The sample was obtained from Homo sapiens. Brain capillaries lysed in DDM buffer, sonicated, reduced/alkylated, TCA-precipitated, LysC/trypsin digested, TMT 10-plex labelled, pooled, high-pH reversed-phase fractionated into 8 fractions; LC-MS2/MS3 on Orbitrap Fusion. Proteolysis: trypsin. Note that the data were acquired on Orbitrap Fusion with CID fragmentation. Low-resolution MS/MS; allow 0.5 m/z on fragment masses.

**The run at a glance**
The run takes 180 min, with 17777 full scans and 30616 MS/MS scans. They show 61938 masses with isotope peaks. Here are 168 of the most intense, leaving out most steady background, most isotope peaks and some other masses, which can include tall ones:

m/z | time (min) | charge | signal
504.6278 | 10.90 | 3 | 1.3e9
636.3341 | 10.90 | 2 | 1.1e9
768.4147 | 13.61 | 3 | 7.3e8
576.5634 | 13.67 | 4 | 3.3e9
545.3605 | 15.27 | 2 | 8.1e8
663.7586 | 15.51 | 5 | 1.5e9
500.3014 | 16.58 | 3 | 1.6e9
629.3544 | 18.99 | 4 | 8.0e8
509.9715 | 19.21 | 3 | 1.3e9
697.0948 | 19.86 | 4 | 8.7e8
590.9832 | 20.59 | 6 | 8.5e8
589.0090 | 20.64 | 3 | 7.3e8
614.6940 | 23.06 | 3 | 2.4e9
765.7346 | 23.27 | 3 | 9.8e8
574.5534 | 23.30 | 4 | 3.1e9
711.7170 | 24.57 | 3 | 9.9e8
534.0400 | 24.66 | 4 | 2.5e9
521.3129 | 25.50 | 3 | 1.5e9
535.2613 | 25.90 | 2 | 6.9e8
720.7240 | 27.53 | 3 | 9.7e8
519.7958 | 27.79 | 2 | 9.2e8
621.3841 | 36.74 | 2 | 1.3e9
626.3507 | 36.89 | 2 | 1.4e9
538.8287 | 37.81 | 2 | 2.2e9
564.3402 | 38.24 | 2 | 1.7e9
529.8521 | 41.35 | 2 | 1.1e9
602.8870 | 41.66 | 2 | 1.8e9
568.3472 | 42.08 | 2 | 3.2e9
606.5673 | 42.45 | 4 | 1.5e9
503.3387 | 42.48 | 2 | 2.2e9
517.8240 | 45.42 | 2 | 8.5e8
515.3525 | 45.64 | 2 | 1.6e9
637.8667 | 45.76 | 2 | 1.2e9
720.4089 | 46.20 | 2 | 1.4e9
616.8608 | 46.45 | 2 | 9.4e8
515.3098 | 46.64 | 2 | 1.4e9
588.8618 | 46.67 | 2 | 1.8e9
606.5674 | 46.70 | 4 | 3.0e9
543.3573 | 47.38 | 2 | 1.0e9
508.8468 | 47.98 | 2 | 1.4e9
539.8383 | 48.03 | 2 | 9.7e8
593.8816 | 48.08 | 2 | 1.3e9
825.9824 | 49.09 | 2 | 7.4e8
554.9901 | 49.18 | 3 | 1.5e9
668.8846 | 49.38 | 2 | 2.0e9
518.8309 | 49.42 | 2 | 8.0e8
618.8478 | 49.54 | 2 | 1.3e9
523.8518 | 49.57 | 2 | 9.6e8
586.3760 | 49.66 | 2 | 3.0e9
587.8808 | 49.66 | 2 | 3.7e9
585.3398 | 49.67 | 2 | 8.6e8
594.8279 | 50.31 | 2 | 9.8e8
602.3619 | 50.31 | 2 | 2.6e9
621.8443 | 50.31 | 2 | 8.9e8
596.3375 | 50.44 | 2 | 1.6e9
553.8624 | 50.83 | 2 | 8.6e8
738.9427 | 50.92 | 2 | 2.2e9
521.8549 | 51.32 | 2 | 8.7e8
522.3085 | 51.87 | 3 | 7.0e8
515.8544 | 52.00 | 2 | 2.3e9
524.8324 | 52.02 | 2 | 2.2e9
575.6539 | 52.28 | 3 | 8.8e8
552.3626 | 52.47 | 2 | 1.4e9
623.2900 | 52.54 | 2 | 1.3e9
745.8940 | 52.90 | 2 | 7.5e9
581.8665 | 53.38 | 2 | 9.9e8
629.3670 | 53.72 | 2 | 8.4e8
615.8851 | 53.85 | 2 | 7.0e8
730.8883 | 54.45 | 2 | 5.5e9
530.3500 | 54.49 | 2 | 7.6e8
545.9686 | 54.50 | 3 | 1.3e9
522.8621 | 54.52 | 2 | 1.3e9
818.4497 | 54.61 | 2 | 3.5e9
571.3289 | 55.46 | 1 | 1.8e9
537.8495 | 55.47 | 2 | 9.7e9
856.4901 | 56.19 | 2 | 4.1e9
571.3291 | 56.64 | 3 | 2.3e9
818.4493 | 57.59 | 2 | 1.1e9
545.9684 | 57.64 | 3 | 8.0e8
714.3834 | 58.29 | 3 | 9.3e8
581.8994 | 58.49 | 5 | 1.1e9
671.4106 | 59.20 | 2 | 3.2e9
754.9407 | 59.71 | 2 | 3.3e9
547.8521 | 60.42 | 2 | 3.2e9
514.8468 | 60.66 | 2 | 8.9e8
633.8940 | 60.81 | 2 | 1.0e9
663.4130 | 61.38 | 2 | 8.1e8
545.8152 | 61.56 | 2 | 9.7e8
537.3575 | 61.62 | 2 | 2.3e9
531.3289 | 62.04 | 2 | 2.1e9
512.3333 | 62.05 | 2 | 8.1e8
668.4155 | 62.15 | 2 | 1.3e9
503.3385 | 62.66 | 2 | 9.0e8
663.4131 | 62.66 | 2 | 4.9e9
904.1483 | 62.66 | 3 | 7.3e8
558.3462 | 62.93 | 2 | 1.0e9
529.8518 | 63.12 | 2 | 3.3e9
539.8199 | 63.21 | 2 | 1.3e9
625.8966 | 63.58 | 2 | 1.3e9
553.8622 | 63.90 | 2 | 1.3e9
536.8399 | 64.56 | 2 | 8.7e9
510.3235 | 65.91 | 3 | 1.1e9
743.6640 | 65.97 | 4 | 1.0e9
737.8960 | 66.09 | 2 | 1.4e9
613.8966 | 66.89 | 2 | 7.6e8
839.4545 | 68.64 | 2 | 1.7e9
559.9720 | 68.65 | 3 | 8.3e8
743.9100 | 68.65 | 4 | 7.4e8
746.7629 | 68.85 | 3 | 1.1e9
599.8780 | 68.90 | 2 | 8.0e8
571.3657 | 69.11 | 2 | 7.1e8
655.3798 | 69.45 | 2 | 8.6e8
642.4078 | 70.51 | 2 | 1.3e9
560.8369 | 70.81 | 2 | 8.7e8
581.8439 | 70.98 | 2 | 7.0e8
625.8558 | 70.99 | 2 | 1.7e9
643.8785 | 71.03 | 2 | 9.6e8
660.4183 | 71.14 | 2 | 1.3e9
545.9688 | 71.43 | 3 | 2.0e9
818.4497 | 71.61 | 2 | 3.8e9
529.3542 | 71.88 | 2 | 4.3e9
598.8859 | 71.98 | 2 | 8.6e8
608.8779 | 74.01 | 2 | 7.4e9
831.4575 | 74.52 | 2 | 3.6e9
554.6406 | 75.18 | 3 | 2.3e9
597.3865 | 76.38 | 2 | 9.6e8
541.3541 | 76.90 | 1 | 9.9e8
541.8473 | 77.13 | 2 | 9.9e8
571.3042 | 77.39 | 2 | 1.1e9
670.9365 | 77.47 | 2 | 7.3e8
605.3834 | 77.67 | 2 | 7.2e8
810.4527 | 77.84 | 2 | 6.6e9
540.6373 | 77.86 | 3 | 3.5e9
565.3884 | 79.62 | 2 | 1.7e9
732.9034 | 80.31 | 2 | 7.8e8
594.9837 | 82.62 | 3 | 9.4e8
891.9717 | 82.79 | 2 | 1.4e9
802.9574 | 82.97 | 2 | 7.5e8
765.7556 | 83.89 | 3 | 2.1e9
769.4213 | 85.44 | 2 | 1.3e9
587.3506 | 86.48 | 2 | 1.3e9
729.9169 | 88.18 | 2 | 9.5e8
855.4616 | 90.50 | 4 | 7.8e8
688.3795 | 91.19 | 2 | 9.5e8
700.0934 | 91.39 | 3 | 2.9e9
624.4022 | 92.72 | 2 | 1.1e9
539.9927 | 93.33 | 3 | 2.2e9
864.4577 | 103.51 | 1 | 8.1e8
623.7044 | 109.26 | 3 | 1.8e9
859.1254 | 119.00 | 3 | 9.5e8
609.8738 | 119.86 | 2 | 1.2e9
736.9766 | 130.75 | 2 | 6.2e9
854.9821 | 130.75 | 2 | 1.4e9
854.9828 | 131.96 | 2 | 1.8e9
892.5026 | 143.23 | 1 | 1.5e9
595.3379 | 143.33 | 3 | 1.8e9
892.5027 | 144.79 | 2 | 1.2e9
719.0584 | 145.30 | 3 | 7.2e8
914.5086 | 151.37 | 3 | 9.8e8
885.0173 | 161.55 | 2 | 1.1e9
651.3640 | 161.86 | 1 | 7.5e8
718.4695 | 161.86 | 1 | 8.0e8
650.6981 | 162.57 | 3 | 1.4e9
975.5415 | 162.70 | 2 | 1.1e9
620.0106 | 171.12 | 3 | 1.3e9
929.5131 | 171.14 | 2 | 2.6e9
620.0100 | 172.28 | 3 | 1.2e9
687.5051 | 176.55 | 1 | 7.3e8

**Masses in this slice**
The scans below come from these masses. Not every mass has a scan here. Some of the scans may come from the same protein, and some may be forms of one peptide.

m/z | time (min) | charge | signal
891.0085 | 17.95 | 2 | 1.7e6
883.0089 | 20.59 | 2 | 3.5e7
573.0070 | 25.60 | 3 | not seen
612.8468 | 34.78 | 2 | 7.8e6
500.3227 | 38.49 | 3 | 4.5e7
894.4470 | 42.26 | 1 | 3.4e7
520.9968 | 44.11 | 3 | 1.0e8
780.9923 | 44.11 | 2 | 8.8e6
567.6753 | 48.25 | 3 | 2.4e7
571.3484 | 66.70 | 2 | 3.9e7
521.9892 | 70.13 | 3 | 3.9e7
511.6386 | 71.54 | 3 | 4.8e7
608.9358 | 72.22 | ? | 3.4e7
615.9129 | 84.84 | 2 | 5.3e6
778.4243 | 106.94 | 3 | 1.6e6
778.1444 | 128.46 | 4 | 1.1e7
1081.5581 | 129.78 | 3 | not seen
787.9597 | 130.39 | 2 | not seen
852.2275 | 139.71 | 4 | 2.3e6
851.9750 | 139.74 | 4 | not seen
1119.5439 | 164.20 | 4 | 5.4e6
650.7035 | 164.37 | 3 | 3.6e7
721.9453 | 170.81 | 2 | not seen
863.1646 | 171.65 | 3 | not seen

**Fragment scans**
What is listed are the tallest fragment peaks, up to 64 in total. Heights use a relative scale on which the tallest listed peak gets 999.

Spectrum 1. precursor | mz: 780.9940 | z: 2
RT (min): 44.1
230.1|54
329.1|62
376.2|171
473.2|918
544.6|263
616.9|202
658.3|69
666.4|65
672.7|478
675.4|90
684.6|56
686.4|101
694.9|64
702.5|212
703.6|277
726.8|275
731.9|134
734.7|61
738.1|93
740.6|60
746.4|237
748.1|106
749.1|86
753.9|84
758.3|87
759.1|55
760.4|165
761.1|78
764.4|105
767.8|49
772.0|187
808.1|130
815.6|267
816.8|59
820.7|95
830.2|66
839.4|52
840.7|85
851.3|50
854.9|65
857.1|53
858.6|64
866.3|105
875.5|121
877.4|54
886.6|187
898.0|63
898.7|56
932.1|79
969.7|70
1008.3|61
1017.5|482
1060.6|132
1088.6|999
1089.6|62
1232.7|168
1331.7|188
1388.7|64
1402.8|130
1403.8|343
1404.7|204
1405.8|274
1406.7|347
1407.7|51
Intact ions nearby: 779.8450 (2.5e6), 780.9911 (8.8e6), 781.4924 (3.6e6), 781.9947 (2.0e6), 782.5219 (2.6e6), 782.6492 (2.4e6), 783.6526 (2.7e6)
Proposed peptide: (tmt)-VK(tmt)EAMAPK(tmt), probability 99%
Protein: Beta-casein (CSN2, P02666, Bos taurus), a common contaminant
Peaks accounted for:
b(6) 1088.6
y(2) 473.2
b(5) 1017.5
b(3) 815.6
y(5) 746.4
y(7)²⁺ 616.9
precursor-H2O²⁺ 772.0
b(4) 886.6
y(1) 376.2
y(7) 1232.7
a(6) 1060.6
y(6) 875.5
b(2) 686.4
y(4) 675.4
a(4) 858.6
b(6) M+1 1089.6
b(1) 329.1
b(3) M+1 816.8

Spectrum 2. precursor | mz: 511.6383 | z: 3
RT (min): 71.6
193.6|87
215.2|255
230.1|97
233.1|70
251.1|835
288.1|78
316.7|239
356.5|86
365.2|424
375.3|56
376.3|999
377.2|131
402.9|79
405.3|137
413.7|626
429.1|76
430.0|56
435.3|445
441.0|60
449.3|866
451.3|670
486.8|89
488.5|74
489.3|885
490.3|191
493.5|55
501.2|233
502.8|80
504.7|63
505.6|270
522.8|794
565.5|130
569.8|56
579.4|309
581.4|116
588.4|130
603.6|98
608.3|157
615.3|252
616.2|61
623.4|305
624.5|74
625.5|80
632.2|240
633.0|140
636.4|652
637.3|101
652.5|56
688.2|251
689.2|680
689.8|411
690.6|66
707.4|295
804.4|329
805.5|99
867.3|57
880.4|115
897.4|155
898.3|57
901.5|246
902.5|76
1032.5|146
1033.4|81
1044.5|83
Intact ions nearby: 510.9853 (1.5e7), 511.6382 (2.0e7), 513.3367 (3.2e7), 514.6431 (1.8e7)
Proposed peptide: (tmt)-RDMPPAFIK(tmt), probability 99%
Protein: Vinculin (VCL, P18206)
Peaks accounted for:
y(1) 376.3
y(2) 489.3
b(6)²⁺ 449.3
b(2)²⁺ 251.1
b(7)²⁺ 522.8
y(6)²⁺ 451.3
y(3) 636.4
b(5)²⁺ 413.7
b(4)²⁺ 365.2
y(5) 804.4
b(8)²⁺ 579.4
y(4) 707.4
precursor-H2O³⁺ 505.6
b(3)-NH3 615.3
y(6) 901.5
b(3) 632.2
b(3)²⁺ 316.7
b(2) 501.2
y(2) M+1 490.3
b(6) 897.4
y(7) 1032.5
y(1) M+1 377.2
y(8)-H2O²⁺ 565.5
b(6)-NH3 880.4
y(3) M+1 637.3
y(5) M+1 805.5
b(1)²⁺ 193.6
b(7) 1044.5
y(7) M+1 1033.4
y(5)²⁺ 402.9
y(6) M+1 902.5
b(3)-NH3 M+1 616.2
b(6) M+1 898.3

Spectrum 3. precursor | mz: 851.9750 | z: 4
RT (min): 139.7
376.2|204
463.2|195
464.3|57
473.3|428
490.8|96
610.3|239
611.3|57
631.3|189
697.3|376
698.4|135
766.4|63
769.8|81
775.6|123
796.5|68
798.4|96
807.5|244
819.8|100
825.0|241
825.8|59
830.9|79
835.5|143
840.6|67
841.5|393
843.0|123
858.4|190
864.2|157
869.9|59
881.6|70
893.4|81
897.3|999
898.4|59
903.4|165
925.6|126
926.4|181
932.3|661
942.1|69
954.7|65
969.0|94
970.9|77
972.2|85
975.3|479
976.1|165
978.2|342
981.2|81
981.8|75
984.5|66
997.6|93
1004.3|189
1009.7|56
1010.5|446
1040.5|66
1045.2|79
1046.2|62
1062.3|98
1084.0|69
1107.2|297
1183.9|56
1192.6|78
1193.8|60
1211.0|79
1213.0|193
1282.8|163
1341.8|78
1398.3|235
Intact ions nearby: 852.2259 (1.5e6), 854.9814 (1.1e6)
Proposed peptide: (tmt)-ASGWPLPTNEEMTLVK(tmt)PDGTVLHPK(tmt), probability 99%
Protein: Angiopoietin-1 receptor (TEK, Q02763)
Peaks accounted for:
y(13)²⁺ 932.3
b(24)³⁺ 1010.5
y(2) 473.3
b(6) 841.5
b(23)³⁺ 978.2
b(16)²⁺ 1107.2
y(11)²⁺ 825.0
y(3) 610.3
b(22)²⁺ 1398.3
y(1) 376.2
b(18)²⁺ 1213.0
b(4) 631.3
y(19)²⁺ 1282.8
y(21)³⁺ 925.6
y(10)²⁺ 775.6
y(15)²⁺ 1062.3
y(7)²⁺ 490.8
y(14)²⁺ 997.6
y(20)³⁺ 893.4
y(9) 1192.6
b(21)²⁺ 1341.8
y(12)²⁺ 881.6
b(14)-H2O²⁺ 869.9
y(3) M+1 611.3
y(17)²⁺ 1183.9

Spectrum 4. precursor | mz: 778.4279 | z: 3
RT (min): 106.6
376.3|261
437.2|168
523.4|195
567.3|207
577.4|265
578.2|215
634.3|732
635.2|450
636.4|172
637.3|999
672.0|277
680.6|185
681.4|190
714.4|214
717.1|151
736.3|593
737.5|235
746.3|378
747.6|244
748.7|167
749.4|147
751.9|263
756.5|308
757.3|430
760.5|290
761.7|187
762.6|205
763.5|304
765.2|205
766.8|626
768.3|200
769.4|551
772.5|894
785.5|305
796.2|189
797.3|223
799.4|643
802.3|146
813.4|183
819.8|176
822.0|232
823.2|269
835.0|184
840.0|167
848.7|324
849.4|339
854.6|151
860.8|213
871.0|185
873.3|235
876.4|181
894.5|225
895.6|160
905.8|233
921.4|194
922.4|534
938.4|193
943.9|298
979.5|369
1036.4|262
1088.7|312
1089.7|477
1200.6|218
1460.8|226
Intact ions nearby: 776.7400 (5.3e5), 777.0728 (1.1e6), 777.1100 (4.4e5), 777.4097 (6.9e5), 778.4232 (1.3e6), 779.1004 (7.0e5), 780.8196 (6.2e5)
Proposed peptide: (tmt)-VESLVNTNGGPYHVNFK(tmt), probability 99%
Protein: GTPase IMAP family member 8 (GIMAP8, Q8ND71)
Peaks accounted for:
y(3) 637.3
precursor-H2O³⁺ 772.5
b(13)²⁺ 799.4
y(4) 736.3
b(5) 757.3
b(16)²⁺ 979.5
b(14)²⁺ 849.4
y(6) 1036.4
y(1) 376.3
y(5) 873.3
b(15)²⁺ 905.8
b(12) 1460.8
b(10) 1200.6
y(7)²⁺ 567.3
y(2) 523.4
y(15)²⁺ 938.4
y(10)²⁺ 681.4
y(5)²⁺ 437.2
b(14)-H2O²⁺ 840.0

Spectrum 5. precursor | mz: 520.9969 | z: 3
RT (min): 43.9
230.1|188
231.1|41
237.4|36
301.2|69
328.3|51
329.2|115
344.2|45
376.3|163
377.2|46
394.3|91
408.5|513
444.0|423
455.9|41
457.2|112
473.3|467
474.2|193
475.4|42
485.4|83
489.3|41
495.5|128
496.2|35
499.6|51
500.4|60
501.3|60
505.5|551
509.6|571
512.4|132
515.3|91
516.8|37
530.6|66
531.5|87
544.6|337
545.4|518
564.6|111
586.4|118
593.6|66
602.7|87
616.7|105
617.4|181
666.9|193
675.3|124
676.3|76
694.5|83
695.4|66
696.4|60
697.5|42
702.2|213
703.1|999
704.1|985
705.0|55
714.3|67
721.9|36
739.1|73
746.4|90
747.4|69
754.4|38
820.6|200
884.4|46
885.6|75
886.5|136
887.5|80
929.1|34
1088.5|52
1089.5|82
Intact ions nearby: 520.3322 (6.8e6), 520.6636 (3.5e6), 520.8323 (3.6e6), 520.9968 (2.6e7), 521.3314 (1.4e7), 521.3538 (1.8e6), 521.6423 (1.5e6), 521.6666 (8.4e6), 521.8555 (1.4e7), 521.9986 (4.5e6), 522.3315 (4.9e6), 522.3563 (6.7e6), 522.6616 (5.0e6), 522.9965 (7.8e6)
Same neutral mass as scan 1, in a different charge state and at about the same time. The peaks in common include that scan's b(1), b(4), b(6), y(1), y(2), y(4), y(5) and y(7)²⁺.
Proposed peptide: (tmt)-VK(tmt)EAMAPK(tmt), probability 99%
Protein: Beta-casein (CSN2, P02666, Bos taurus), a common contaminant
Peaks accounted for:
b(5)²⁺ 509.6
b(3)²⁺ 408.5
y(2) 473.3
b(4)²⁺ 444.0
b(6)²⁺ or y(3) 544.6
y(2) M+1 474.2
y(1) 376.3
b(4) 886.5
y(4) 675.3
b(1) 329.2
y(7)²⁺ 616.7
precursor-H2O³⁺ 515.3
y(5) 746.4
b(4) M+1 887.5
a(1) 301.2
b(5)-H2O²⁺ 500.4
b(6) 1088.5
y(1) M+1 377.2

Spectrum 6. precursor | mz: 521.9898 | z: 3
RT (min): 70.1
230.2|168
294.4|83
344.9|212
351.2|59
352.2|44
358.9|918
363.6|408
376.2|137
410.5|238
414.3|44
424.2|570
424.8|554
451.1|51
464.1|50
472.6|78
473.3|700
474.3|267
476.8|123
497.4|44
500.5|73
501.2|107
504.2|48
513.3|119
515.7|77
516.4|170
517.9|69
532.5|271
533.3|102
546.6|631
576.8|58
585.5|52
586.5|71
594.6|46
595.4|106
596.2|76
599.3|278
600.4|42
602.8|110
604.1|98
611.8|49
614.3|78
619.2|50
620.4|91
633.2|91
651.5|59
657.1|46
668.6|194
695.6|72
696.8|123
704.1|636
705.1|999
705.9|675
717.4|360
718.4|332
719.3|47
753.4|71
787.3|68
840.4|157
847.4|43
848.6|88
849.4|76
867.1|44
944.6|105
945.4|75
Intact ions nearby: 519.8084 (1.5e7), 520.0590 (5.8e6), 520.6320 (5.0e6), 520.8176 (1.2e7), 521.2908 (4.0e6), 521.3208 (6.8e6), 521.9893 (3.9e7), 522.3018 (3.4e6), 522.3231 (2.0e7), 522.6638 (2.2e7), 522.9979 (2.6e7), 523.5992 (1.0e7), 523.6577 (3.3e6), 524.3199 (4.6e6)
Proposed peptide: (tmt)-K(tmt)EMPFPK(tmt), probability 98%
Protein: Beta-casein (CSN2, P02666, Bos taurus), a common contaminant
Peaks accounted for:
b(2)²⁺ or y(4)²⁺ 358.9
y(2) 473.3
b(5)²⁺ 546.6
b(3)²⁺ 424.2
y(5)²⁺ 424.8
y(4) 717.4
y(2) M+1 474.3
y(1) 376.2
b(4) 944.6
y(3) 620.4
y(5) 848.6
b(1)²⁺ 294.4
b(4) M+1 945.4
b(3) 847.4

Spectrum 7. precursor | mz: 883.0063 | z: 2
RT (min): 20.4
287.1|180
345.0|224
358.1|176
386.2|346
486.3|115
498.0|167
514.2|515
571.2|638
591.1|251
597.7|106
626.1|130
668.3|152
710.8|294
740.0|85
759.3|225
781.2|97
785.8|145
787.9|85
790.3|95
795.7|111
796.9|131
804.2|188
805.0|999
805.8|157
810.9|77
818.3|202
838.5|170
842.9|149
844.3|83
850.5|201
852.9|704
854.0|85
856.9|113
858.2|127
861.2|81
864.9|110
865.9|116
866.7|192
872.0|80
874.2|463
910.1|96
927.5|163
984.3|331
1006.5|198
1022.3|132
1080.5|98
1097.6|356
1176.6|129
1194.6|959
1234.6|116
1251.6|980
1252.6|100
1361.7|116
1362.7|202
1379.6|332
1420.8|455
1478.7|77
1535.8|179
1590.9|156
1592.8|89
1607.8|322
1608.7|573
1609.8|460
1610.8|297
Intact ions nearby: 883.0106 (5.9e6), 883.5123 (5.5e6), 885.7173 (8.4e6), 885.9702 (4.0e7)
Proposed peptide: (tmt)-GVQGPP(ox)GPAGK(tmt)P(ox)GR, probability 75%
Protein: Collagen alpha-1(V) chain (COL5A1, P20908), if the peptide is right
Peaks accounted for:
y(11) 1251.6
y(10) 1194.6
b(4) 571.2
b(3) 514.2
precursor-H2O²⁺ 874.2
b(11) 1420.8
y(9) 1097.6
b(2) 386.2
y(12) 1379.6
y(8) 984.3
b(11)²⁺ 710.8
y(5) 759.3
y(3) 345.0
y(12)-NH3 1362.7
b(9) 1006.5
b(1) 287.1
a(2) 358.1
b(7) 838.5
y(7) 927.5
b(13) 1590.9
b(5) 668.3
y(10)-H2O 1176.6
y(11)-NH3 1234.6
y(12)-H2O 1361.7
a(3) 486.3
y(10)²⁺ 597.7
y(11) M+1 1252.6
y(9)-NH3 1080.5
b(6) 781.2
y(13)²⁺ 740.0
y(13) 1478.7

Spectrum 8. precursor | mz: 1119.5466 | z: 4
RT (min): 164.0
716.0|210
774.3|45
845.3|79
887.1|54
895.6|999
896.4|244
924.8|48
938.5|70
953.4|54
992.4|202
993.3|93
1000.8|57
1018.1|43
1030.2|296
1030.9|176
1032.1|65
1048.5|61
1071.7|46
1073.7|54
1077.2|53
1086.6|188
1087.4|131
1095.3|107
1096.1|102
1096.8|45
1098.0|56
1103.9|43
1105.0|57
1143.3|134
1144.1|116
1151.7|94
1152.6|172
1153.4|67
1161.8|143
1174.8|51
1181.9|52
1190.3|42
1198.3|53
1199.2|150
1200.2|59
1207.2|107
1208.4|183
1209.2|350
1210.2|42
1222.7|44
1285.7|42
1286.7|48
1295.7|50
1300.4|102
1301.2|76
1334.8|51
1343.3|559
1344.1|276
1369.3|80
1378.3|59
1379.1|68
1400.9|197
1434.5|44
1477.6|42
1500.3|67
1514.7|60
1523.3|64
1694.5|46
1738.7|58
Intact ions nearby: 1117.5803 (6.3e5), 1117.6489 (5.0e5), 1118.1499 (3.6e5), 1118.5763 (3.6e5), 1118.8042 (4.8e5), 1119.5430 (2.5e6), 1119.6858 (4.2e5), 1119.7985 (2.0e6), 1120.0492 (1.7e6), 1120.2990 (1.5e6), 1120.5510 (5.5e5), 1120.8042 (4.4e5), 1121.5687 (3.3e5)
Proposed peptide: (tmt)-SNTGGQAFPQC(cam)VFDHWQILPGDPFDNSSRPSQVVAETR with an M+1 precursor, probability 75%; else (tmt)-SNTGGQAFPQC(cam)VFDHWQ(deam)ILPGDPFDNSSRPSQVVAETR, probability 10%
Protein: Elongation factor 2 (EEF2, P13639)
Peaks accounted for (top candidate):
y(16)²⁺ 895.6
b(22)²⁺ 1343.3
y(19)²⁺ 1030.2
y(13)²⁺ 716.0
b(8) 992.4
y(20)²⁺ or y(28)³⁺ 1086.6
b(19)²⁺ 1208.4
y(30)³⁺ 1161.8
y(21)²⁺ 1143.3
y(22)²⁺ 1207.2
y(23)²⁺ 1300.4
b(8) M+1 993.3
b(7) 845.3
b(15)²⁺ 938.5
b(14) 1738.7
b(6) 774.3
b(21)²⁺ 1285.7

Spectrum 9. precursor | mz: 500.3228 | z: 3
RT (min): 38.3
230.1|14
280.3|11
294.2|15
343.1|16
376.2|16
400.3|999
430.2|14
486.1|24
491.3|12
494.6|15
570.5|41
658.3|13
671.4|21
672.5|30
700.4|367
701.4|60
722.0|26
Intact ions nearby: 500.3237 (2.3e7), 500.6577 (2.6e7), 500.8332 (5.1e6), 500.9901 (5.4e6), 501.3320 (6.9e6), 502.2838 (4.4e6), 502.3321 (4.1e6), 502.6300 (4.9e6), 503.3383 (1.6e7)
Proposed peptide: unassigned

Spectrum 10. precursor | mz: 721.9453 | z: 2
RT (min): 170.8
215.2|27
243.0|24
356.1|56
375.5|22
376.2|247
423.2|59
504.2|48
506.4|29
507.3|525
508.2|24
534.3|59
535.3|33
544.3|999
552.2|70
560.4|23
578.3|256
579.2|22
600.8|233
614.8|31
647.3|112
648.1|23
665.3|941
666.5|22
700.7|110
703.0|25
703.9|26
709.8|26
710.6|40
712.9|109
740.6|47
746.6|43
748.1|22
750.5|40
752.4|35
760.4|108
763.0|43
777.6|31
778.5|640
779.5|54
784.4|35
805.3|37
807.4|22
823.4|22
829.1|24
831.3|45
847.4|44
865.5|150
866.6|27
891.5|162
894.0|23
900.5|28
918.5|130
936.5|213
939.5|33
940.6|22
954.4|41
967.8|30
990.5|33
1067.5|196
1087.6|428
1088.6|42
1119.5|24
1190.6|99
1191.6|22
Proposed peptide: ELLPVLISAMK(tmt), probability 99%
Protein: Vinculin (VCL, P18206)
Peaks accounted for:
y(8)²⁺ 544.3
y(4) or b(6) 665.3
y(5) or b(7) 778.5
y(2) 507.3
y(8) 1087.6
y(3) 578.3
y(1) 376.2
y(9)²⁺ 600.8
b(9) 936.5
b(10) 1067.5
y(6) 891.5
b(8) 865.5
b(9)-H2O 918.5
y(4)-H2O or b(6)-H2O 647.3
precursor-H2O²⁺ 712.9
y(5)-H2O or b(7)-H2O 760.4
b(5) 552.2
b(5)-H2O 534.3
b(3) 356.1
b(8)-H2O 847.4
y(8) M+1 1088.6
a(7) 750.5
a(2) 215.2
b(8) M+1 866.6
y(2) M+1 508.2
b(2) 243.0
y(3) M+1 579.2

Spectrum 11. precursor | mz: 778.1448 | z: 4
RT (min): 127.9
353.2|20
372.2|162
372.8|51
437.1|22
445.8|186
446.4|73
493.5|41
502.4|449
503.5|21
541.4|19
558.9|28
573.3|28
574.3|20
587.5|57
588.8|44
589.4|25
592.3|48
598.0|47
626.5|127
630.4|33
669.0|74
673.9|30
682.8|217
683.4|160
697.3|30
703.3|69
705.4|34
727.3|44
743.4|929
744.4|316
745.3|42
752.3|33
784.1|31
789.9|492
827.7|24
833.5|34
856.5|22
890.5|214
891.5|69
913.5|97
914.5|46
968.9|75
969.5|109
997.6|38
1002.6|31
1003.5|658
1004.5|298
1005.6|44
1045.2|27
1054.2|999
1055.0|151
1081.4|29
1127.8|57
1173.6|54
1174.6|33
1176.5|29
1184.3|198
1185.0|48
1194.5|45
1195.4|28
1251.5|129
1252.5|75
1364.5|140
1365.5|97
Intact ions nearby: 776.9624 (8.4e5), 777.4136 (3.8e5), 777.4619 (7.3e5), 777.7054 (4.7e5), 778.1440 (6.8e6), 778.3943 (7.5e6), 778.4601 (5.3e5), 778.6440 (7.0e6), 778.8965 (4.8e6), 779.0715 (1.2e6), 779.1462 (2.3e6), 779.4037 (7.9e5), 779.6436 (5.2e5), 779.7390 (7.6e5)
Proposed peptide: none found

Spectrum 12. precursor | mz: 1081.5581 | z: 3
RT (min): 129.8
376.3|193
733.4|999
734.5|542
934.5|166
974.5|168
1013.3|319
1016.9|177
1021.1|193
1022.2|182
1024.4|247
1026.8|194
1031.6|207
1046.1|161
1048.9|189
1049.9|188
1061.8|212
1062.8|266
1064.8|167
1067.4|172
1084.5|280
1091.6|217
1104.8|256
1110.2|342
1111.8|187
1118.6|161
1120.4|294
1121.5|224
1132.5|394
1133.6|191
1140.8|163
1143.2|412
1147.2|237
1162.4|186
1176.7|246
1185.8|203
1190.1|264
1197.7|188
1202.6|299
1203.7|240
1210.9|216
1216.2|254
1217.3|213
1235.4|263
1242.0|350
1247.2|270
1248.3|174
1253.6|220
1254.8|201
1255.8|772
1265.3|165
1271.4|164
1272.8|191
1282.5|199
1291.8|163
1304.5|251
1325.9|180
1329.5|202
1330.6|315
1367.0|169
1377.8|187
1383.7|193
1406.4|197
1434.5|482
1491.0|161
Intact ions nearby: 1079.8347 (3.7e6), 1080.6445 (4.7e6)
Proposed peptide: (tmt)-TTPTGWTLDQC(cam)IQ(deam)TGVDNPGHPFIK(tmt), probability 60%; else (tmt)-TTPTGWTLDQC(cam)IQTGVDN(deam)PGHPFIK(tmt), probability 20%; else (tmt)-TTPTGWTLDQ(deam)C(cam)IQTGVDNPGHPFIK(tmt), probability 10%
Protein: Creatine kinase U-type, mitochondrial (CKMT1A, P12532)
Peaks accounted for (top candidate):
y(4) 733.4
b(21)²⁺ 1255.8
y(4) M+1 734.5
b(24)²⁺ 1434.5
b(18)²⁺ 1110.2
b(10) 1330.6
b(9) 1202.6
b(22)²⁺ 1304.5
y(7) 1024.4
b(9) M+1 1203.7
y(9) 1253.6
y(19)²⁺ 1185.8
y(23)²⁺ 1406.4
y(16)²⁺ 1021.1
y(1) 376.3
b(23)²⁺ 1377.8
b(7) 974.5

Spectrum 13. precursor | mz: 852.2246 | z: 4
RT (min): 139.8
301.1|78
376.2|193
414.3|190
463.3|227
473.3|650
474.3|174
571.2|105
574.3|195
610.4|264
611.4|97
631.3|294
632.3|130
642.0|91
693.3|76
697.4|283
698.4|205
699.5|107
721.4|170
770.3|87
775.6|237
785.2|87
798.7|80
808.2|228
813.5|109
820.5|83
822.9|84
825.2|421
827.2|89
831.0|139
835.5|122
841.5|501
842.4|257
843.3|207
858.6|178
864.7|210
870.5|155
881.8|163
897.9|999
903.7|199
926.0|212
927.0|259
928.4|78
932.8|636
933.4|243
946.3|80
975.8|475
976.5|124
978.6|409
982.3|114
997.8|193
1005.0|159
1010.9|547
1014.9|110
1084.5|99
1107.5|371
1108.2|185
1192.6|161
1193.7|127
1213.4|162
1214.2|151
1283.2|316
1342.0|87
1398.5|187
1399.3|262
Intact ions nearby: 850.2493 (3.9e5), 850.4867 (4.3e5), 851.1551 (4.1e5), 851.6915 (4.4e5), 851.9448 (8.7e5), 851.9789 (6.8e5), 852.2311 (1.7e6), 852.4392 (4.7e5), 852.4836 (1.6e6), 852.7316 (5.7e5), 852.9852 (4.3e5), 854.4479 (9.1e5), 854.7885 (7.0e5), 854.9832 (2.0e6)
Proposed peptide: (tmt)-ASGWPLPTN(deam)EEMTLVK(tmt)PDGTVLHPK(tmt), probability 35%; else (tmt)-ASGWPLPTNEEMTLVK(tmt)PDGTVLHPK(tmt) with an M+1 precursor, probability 30%
Protein: Angiopoietin-1 receptor (TEK, Q02763), if the peptide is right
Peaks accounted for (top candidate):
y(2) 473.3
b(24)³⁺ 1010.9
b(6) 841.5
y(11)²⁺ 825.2
b(23)³⁺ 978.6
b(16)²⁺ 1107.5
y(19)²⁺ 1283.2
b(4) 631.3
y(3) 610.4
b(6) M+1 842.4
y(10)²⁺ 775.6
y(21)³⁺ 926.0
y(1) 376.2
y(14)²⁺ 997.8
y(2) M+1 474.3
y(12)²⁺ 881.8
y(9) 1192.6
b(14)-H2O²⁺ 870.5
b(4) M+1 632.3
y(9) M+1 1193.7
y(3) M+1 611.4
b(13)²⁺ 822.9
b(1) 301.1

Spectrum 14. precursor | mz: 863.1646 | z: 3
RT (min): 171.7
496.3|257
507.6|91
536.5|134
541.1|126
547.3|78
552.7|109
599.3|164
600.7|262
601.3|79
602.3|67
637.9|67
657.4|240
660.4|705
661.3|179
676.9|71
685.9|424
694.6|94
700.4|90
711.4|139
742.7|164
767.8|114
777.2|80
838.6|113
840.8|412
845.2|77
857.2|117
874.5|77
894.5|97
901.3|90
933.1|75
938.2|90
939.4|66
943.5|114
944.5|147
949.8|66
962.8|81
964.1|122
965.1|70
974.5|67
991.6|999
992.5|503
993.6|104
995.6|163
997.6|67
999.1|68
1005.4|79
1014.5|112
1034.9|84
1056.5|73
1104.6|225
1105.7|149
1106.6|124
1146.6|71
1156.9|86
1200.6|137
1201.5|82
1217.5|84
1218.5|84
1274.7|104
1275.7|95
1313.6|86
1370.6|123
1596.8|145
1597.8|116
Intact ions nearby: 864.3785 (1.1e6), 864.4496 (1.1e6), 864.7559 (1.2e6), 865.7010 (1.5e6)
Proposed peptide: (tmt)-LIMAGTVVWIGILVYTDPAGLR, probability 90%
Protein: Sterol regulatory element-binding protein cleavage-activating protein (SCAP, Q12770)
Peaks accounted for:
y(9) 991.6
y(9) M+1 992.5
b(11)²⁺ 685.9
y(10) 1104.6
b(12)²⁺ 742.7
y(10) M+1 1105.7
b(13) 1596.8
b(9) 1200.6
b(11) 1370.6
precursor-H2O³⁺ 857.2
b(13) M+1 1597.8
b(8) 1014.5
y(10)²⁺ 552.7
y(12) 1274.7
y(12) M+1 1275.7
y(13)²⁺ 694.6
b(10) 1313.6
y(11) 1217.5
b(9) M+1 1201.5
y(8)-H2O 874.5
b(11)-H2O²⁺ 676.9
y(9)-NH3 974.5
y(12)²⁺ 637.9

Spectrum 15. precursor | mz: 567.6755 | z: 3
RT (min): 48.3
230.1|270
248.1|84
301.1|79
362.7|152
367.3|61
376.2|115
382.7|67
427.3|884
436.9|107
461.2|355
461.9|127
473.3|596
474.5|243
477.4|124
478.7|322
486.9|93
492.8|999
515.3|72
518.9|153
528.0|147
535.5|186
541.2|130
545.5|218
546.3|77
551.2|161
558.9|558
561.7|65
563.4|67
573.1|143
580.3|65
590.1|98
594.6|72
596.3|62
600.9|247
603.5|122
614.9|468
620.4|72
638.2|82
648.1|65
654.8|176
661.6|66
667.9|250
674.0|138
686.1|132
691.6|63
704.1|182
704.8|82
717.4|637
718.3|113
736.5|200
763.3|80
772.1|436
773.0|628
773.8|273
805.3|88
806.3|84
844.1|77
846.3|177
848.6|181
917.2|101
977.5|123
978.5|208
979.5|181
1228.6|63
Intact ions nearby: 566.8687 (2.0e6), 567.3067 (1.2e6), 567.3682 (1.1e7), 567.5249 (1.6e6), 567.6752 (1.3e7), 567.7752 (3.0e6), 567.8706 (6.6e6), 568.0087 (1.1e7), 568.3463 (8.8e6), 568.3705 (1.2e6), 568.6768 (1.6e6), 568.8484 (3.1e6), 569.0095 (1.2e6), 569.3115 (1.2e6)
Against scan 6, the neutral mass is about 137.06 Da heavier. Shared peaks include that scan's y(1), y(2), y(3), y(4) and y(5). Shifted by that mass, divided by the ion's charge: that scan's b(1)²⁺ to 362.7 (b(2)²⁺ here), b(3)²⁺ to 492.8 (b(4)²⁺ here), b(5)²⁺ to 614.9 (b(6)²⁺ here).
Proposed peptide: (tmt)-HK(tmt)EMPFPK(tmt), probability 99%
Protein: Beta-casein (CSN2, P02666, Bos taurus), a common contaminant
Peaks accounted for:
b(4)²⁺ 492.8
b(3)²⁺ 427.3
y(4) 717.4
y(2) 473.3
b(6)²⁺ 614.9
y(7)²⁺ 667.9
y(5) 848.6
b(2)²⁺ 362.7
b(5)²⁺ 541.2
y(6) 977.5
y(1) 376.2
y(4) M+1 718.3
y(3) 620.4
precursor-H2O³⁺ 561.7
b(6) 1228.6
b(1) 367.3

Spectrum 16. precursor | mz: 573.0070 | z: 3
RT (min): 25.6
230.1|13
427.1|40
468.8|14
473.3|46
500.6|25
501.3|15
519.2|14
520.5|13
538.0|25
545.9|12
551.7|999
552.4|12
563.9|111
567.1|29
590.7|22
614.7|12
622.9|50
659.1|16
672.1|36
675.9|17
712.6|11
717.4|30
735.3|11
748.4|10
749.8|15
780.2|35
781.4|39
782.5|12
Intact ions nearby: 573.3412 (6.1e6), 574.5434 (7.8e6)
Relative to scan 15, the neutral mass is about 15.99 Da heavier. Recurring here: that scan's y(2) and y(4). Moved by the same mass, divided by the ion's charge: that scan's b(6)²⁺ to 622.9.
Proposed peptide: (tmt)-HK(tmt)EM(ox)PFPK(tmt), probability 90%
Protein: Beta-casein (CSN2, P02666, Bos taurus), a common contaminant
Peaks accounted for:
b(6)²⁺ 622.9
y(2) 473.3
y(4) 717.4
precursor-H2O³⁺ 567.1

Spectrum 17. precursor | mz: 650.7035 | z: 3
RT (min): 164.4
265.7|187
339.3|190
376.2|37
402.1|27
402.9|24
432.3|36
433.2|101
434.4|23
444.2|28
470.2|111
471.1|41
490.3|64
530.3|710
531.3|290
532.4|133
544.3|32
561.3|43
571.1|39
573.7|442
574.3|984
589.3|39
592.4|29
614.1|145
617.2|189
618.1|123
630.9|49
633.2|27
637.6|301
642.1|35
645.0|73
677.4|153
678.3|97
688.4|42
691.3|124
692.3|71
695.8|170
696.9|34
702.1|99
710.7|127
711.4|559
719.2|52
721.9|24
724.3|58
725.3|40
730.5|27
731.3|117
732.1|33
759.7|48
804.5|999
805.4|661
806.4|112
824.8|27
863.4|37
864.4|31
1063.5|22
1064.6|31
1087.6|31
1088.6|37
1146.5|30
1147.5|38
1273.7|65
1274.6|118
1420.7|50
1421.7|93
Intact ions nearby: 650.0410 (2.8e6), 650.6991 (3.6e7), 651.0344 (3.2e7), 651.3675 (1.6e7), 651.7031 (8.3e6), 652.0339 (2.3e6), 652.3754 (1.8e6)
Proposed peptide: (tmt)-TC(cam)SVWSLLRAGNK(tmt), probability 99%
Protein: Phosphatidylinositol-3,5-bisphosphate 3-phosphatase MTMR3 (MTMR3, Q13615)
Peaks accounted for:
y(3)-NH3 530.3
y(9)²⁺ 637.6
y(3)-NH3 M+1 531.3
b(4)²⁺ 339.3
b(4) 677.4
b(11)²⁺ 731.3
b(10)²⁺ 702.1
y(9) 1273.7
y(2) 490.3
y(1) 376.2
b(5) 863.4
y(8)²⁺ 544.3
y(8) 1087.6
y(11)²⁺ 730.5
b(7) 1063.5

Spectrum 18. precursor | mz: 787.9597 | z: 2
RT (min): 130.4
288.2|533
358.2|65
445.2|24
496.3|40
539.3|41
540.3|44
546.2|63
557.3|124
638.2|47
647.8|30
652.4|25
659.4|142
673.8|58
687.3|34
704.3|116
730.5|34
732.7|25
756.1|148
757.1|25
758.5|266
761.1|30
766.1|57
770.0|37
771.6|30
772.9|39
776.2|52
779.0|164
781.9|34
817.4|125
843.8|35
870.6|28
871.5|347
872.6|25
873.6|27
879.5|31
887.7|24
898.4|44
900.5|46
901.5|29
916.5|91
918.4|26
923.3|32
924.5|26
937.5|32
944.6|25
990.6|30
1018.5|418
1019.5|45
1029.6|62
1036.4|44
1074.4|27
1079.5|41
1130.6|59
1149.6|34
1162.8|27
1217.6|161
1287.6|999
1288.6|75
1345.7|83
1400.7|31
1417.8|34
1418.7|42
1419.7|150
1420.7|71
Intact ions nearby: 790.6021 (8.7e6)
Proposed peptide: (tmt)-QSTLVLFPGDLR, probability 99%
Protein: Matrix metalloproteinase-9 (MMP9, P14780)
Peaks accounted for:
b(10) 1287.6
y(2) 288.2
b(7) 1018.5
b(6) 871.5
b(5) 758.5
precursor-H2O²⁺ 779.0
y(11) 1217.6
b(4) 659.4
y(7) 817.4
y(5) 557.3
y(6) 704.3
y(8) 916.5
b(10) M+1 1288.6
b(1) 358.2
b(3) 546.2
y(9) 1029.6
y(10) 1130.6
b(7) M+1 1019.5
y(5)-NH3 540.3
y(8)-H2O 898.4
y(5)-H2O 539.3
y(6)-NH3 687.3
b(11) 1400.7
a(7) 990.6
b(6) M+1 872.6
b(2) 445.2

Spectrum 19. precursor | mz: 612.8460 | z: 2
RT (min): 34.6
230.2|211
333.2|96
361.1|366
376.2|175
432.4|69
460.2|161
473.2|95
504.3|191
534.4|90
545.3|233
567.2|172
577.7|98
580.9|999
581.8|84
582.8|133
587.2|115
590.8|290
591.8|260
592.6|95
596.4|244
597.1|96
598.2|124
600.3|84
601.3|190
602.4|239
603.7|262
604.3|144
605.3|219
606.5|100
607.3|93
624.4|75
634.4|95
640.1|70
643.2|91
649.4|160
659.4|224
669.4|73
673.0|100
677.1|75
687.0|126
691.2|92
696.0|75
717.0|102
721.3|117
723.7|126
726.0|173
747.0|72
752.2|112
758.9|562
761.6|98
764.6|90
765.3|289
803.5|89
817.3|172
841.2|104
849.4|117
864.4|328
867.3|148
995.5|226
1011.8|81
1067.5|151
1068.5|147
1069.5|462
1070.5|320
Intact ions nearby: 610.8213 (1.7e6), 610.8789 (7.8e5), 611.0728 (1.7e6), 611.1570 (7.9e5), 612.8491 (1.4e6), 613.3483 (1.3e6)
Proposed peptide: (tmt)-MVC(cam)TGAK(tmt), probability 95%
Protein: TATA-box-binding protein (TBP, P20226) (or a close relative)
Peaks accounted for:
b(1) 361.1
y(6) 864.4
y(5) 765.3
precursor-H2O²⁺ 603.7
y(4) 605.3
y(3) 504.3
y(1) 376.2
b(2) 460.2
b(4) 721.3
b(6) 849.4
y(4) M+1 606.5
a(1) 333.2
a(2) 432.4

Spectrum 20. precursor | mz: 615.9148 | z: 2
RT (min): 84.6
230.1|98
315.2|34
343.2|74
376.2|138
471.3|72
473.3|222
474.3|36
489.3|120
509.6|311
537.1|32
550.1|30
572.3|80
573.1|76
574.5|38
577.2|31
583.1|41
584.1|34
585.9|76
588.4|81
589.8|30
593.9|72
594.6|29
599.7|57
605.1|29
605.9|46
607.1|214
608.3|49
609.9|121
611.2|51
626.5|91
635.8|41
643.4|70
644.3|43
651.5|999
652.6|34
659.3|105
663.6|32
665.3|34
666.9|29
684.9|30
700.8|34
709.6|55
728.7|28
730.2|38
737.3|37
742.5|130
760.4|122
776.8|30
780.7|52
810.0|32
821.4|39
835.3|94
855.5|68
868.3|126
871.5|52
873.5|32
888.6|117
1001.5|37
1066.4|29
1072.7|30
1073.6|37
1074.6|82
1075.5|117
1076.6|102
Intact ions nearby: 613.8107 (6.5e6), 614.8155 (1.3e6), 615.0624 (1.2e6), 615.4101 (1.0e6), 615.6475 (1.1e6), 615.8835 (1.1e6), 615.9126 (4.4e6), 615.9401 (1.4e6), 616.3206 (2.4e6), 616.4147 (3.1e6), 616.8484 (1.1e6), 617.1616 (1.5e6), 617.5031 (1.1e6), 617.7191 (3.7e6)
Proposed peptide: (tmt)-LQTAVLK(tmt), probability 99%
Protein: Caldesmon (CALD1, Q05682)
Peaks accounted for:
precursor-H2O²⁺ 607.1
y(1) 376.2
b(5) 742.5
y(5) 760.4
y(2) 489.3
y(6) 888.6
y(4) 659.3
y(3) 588.4
b(3) 572.3
b(1) 343.2
b(4) 643.4
b(6) 855.5
y(6)-NH3 871.5
a(1) 315.2

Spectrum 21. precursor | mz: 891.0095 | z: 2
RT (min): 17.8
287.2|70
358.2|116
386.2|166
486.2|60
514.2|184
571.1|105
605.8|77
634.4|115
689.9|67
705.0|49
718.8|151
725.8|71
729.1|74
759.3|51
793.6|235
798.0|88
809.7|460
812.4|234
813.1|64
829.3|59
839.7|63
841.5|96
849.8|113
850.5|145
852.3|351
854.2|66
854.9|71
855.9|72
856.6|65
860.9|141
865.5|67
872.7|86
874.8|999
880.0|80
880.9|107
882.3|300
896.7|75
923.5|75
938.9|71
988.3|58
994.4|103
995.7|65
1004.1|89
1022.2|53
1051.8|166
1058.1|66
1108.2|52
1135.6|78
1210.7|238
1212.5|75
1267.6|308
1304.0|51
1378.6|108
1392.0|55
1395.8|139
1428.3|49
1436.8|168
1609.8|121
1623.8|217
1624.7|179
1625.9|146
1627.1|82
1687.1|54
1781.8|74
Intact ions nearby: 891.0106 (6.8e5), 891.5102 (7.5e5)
Proposed peptide: (tmt)-GVQGP(ox)P(ox)GPAGK(tmt)P(ox)GR, probability 30%; else (tmt)-GVQGPP(ox)GP(ox)AGK(tmt)P(ox)GR, probability 5%
Protein: Collagen alpha-1(V) chain (COL5A1, P20908), if the peptide is right
Peaks accounted for (top candidate):
y(11) 1267.6
precursor-H2O²⁺ 882.3
y(10) 1210.7
y(6)-H2O 812.4
b(3) 514.2
b(11) 1436.8
b(2) 386.2
b(11)²⁺ 718.8
y(12) 1395.8
a(2) 358.2
y(11)²⁺ 634.4
y(12)-NH3 1378.6
b(4) 571.1
a(9) 994.4
y(10)²⁺ 605.8
a(8) 923.5
b(1) 287.2
b(7) 854.2
a(3) 486.2
y(5) 759.3

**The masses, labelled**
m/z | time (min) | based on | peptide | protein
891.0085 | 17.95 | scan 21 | (tmt)-GVQGP(ox)P(ox)GPAGK(tmt)P(ox)GR (only a guess) | COL5A1, if the peptide is right
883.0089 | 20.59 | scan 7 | (tmt)-GVQGPP(ox)GPAGK(tmt)P(ox)GR (uncertain) | COL5A1, if the peptide is right
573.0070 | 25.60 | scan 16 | (tmt)-HK(tmt)EM(ox)PFPK(tmt) | CSN2 of Bos taurus, a contaminant
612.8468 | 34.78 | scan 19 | (tmt)-MVC(cam)TGAK(tmt) | TBP (or a close relative)
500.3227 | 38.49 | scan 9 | not assigned | -
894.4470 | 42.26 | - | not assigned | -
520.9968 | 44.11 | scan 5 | (tmt)-VK(tmt)EAMAPK(tmt) | CSN2 of Bos taurus, a contaminant
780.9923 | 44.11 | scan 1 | (tmt)-VK(tmt)EAMAPK(tmt) | CSN2 of Bos taurus, a contaminant
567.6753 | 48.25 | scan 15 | (tmt)-HK(tmt)EMPFPK(tmt) | CSN2 of Bos taurus, a contaminant
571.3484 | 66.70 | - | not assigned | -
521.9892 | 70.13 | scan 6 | (tmt)-K(tmt)EMPFPK(tmt) | CSN2 of Bos taurus, a contaminant
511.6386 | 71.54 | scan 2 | (tmt)-RDMPPAFIK(tmt) | VCL
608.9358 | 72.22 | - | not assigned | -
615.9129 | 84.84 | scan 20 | (tmt)-LQTAVLK(tmt) | CALD1
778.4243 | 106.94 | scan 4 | (tmt)-VESLVNTNGGPYHVNFK(tmt) | GIMAP8
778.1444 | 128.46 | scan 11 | not assigned | -
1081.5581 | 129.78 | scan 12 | (tmt)-TTPTGWTLDQC(cam)IQ(deam)TGVDNPGHPFIK(tmt) (site uncertain) | CKMT1A
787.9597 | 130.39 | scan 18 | (tmt)-QSTLVLFPGDLR | MMP9
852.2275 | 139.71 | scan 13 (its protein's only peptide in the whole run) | (tmt)-ASGWPLPTN(deam)EEMTLVK(tmt)PDGTVLHPK(tmt) (only a guess) | TEK, if the peptide is right (rests on one peptide)
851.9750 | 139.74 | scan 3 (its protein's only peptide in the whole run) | (tmt)-ASGWPLPTNEEMTLVK(tmt)PDGTVLHPK(tmt) | TEK (rests on one peptide)
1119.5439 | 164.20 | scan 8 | (tmt)-SNTGGQAFPQC(cam)VFDHWQILPGDPFDNSSRPSQVVAETR with an M+1 precursor (modification uncertain) | EEF2
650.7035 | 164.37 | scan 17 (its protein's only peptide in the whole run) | (tmt)-TC(cam)SVWSLLRAGNK(tmt) | MTMR3 (rests on one peptide)
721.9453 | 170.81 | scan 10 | ELLPVLISAMK(tmt) | VCL
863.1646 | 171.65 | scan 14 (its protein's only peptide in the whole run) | (tmt)-LIMAGTVVWIGILVYTDPAGLR | SCAP (rests on one peptide)

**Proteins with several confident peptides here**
- Scans 1, 5, 6, 15 and 16: 3 peptides of Beta-casein (CSN2, P02666, Bos taurus), a common contaminant. These scans cover residues 113-128 of its 224 residues.
- Scans 2 and 10: 2 peptides of Vinculin (VCL, P18206). These scans cover residues 72-80 and 200-210 of its 1134 residues.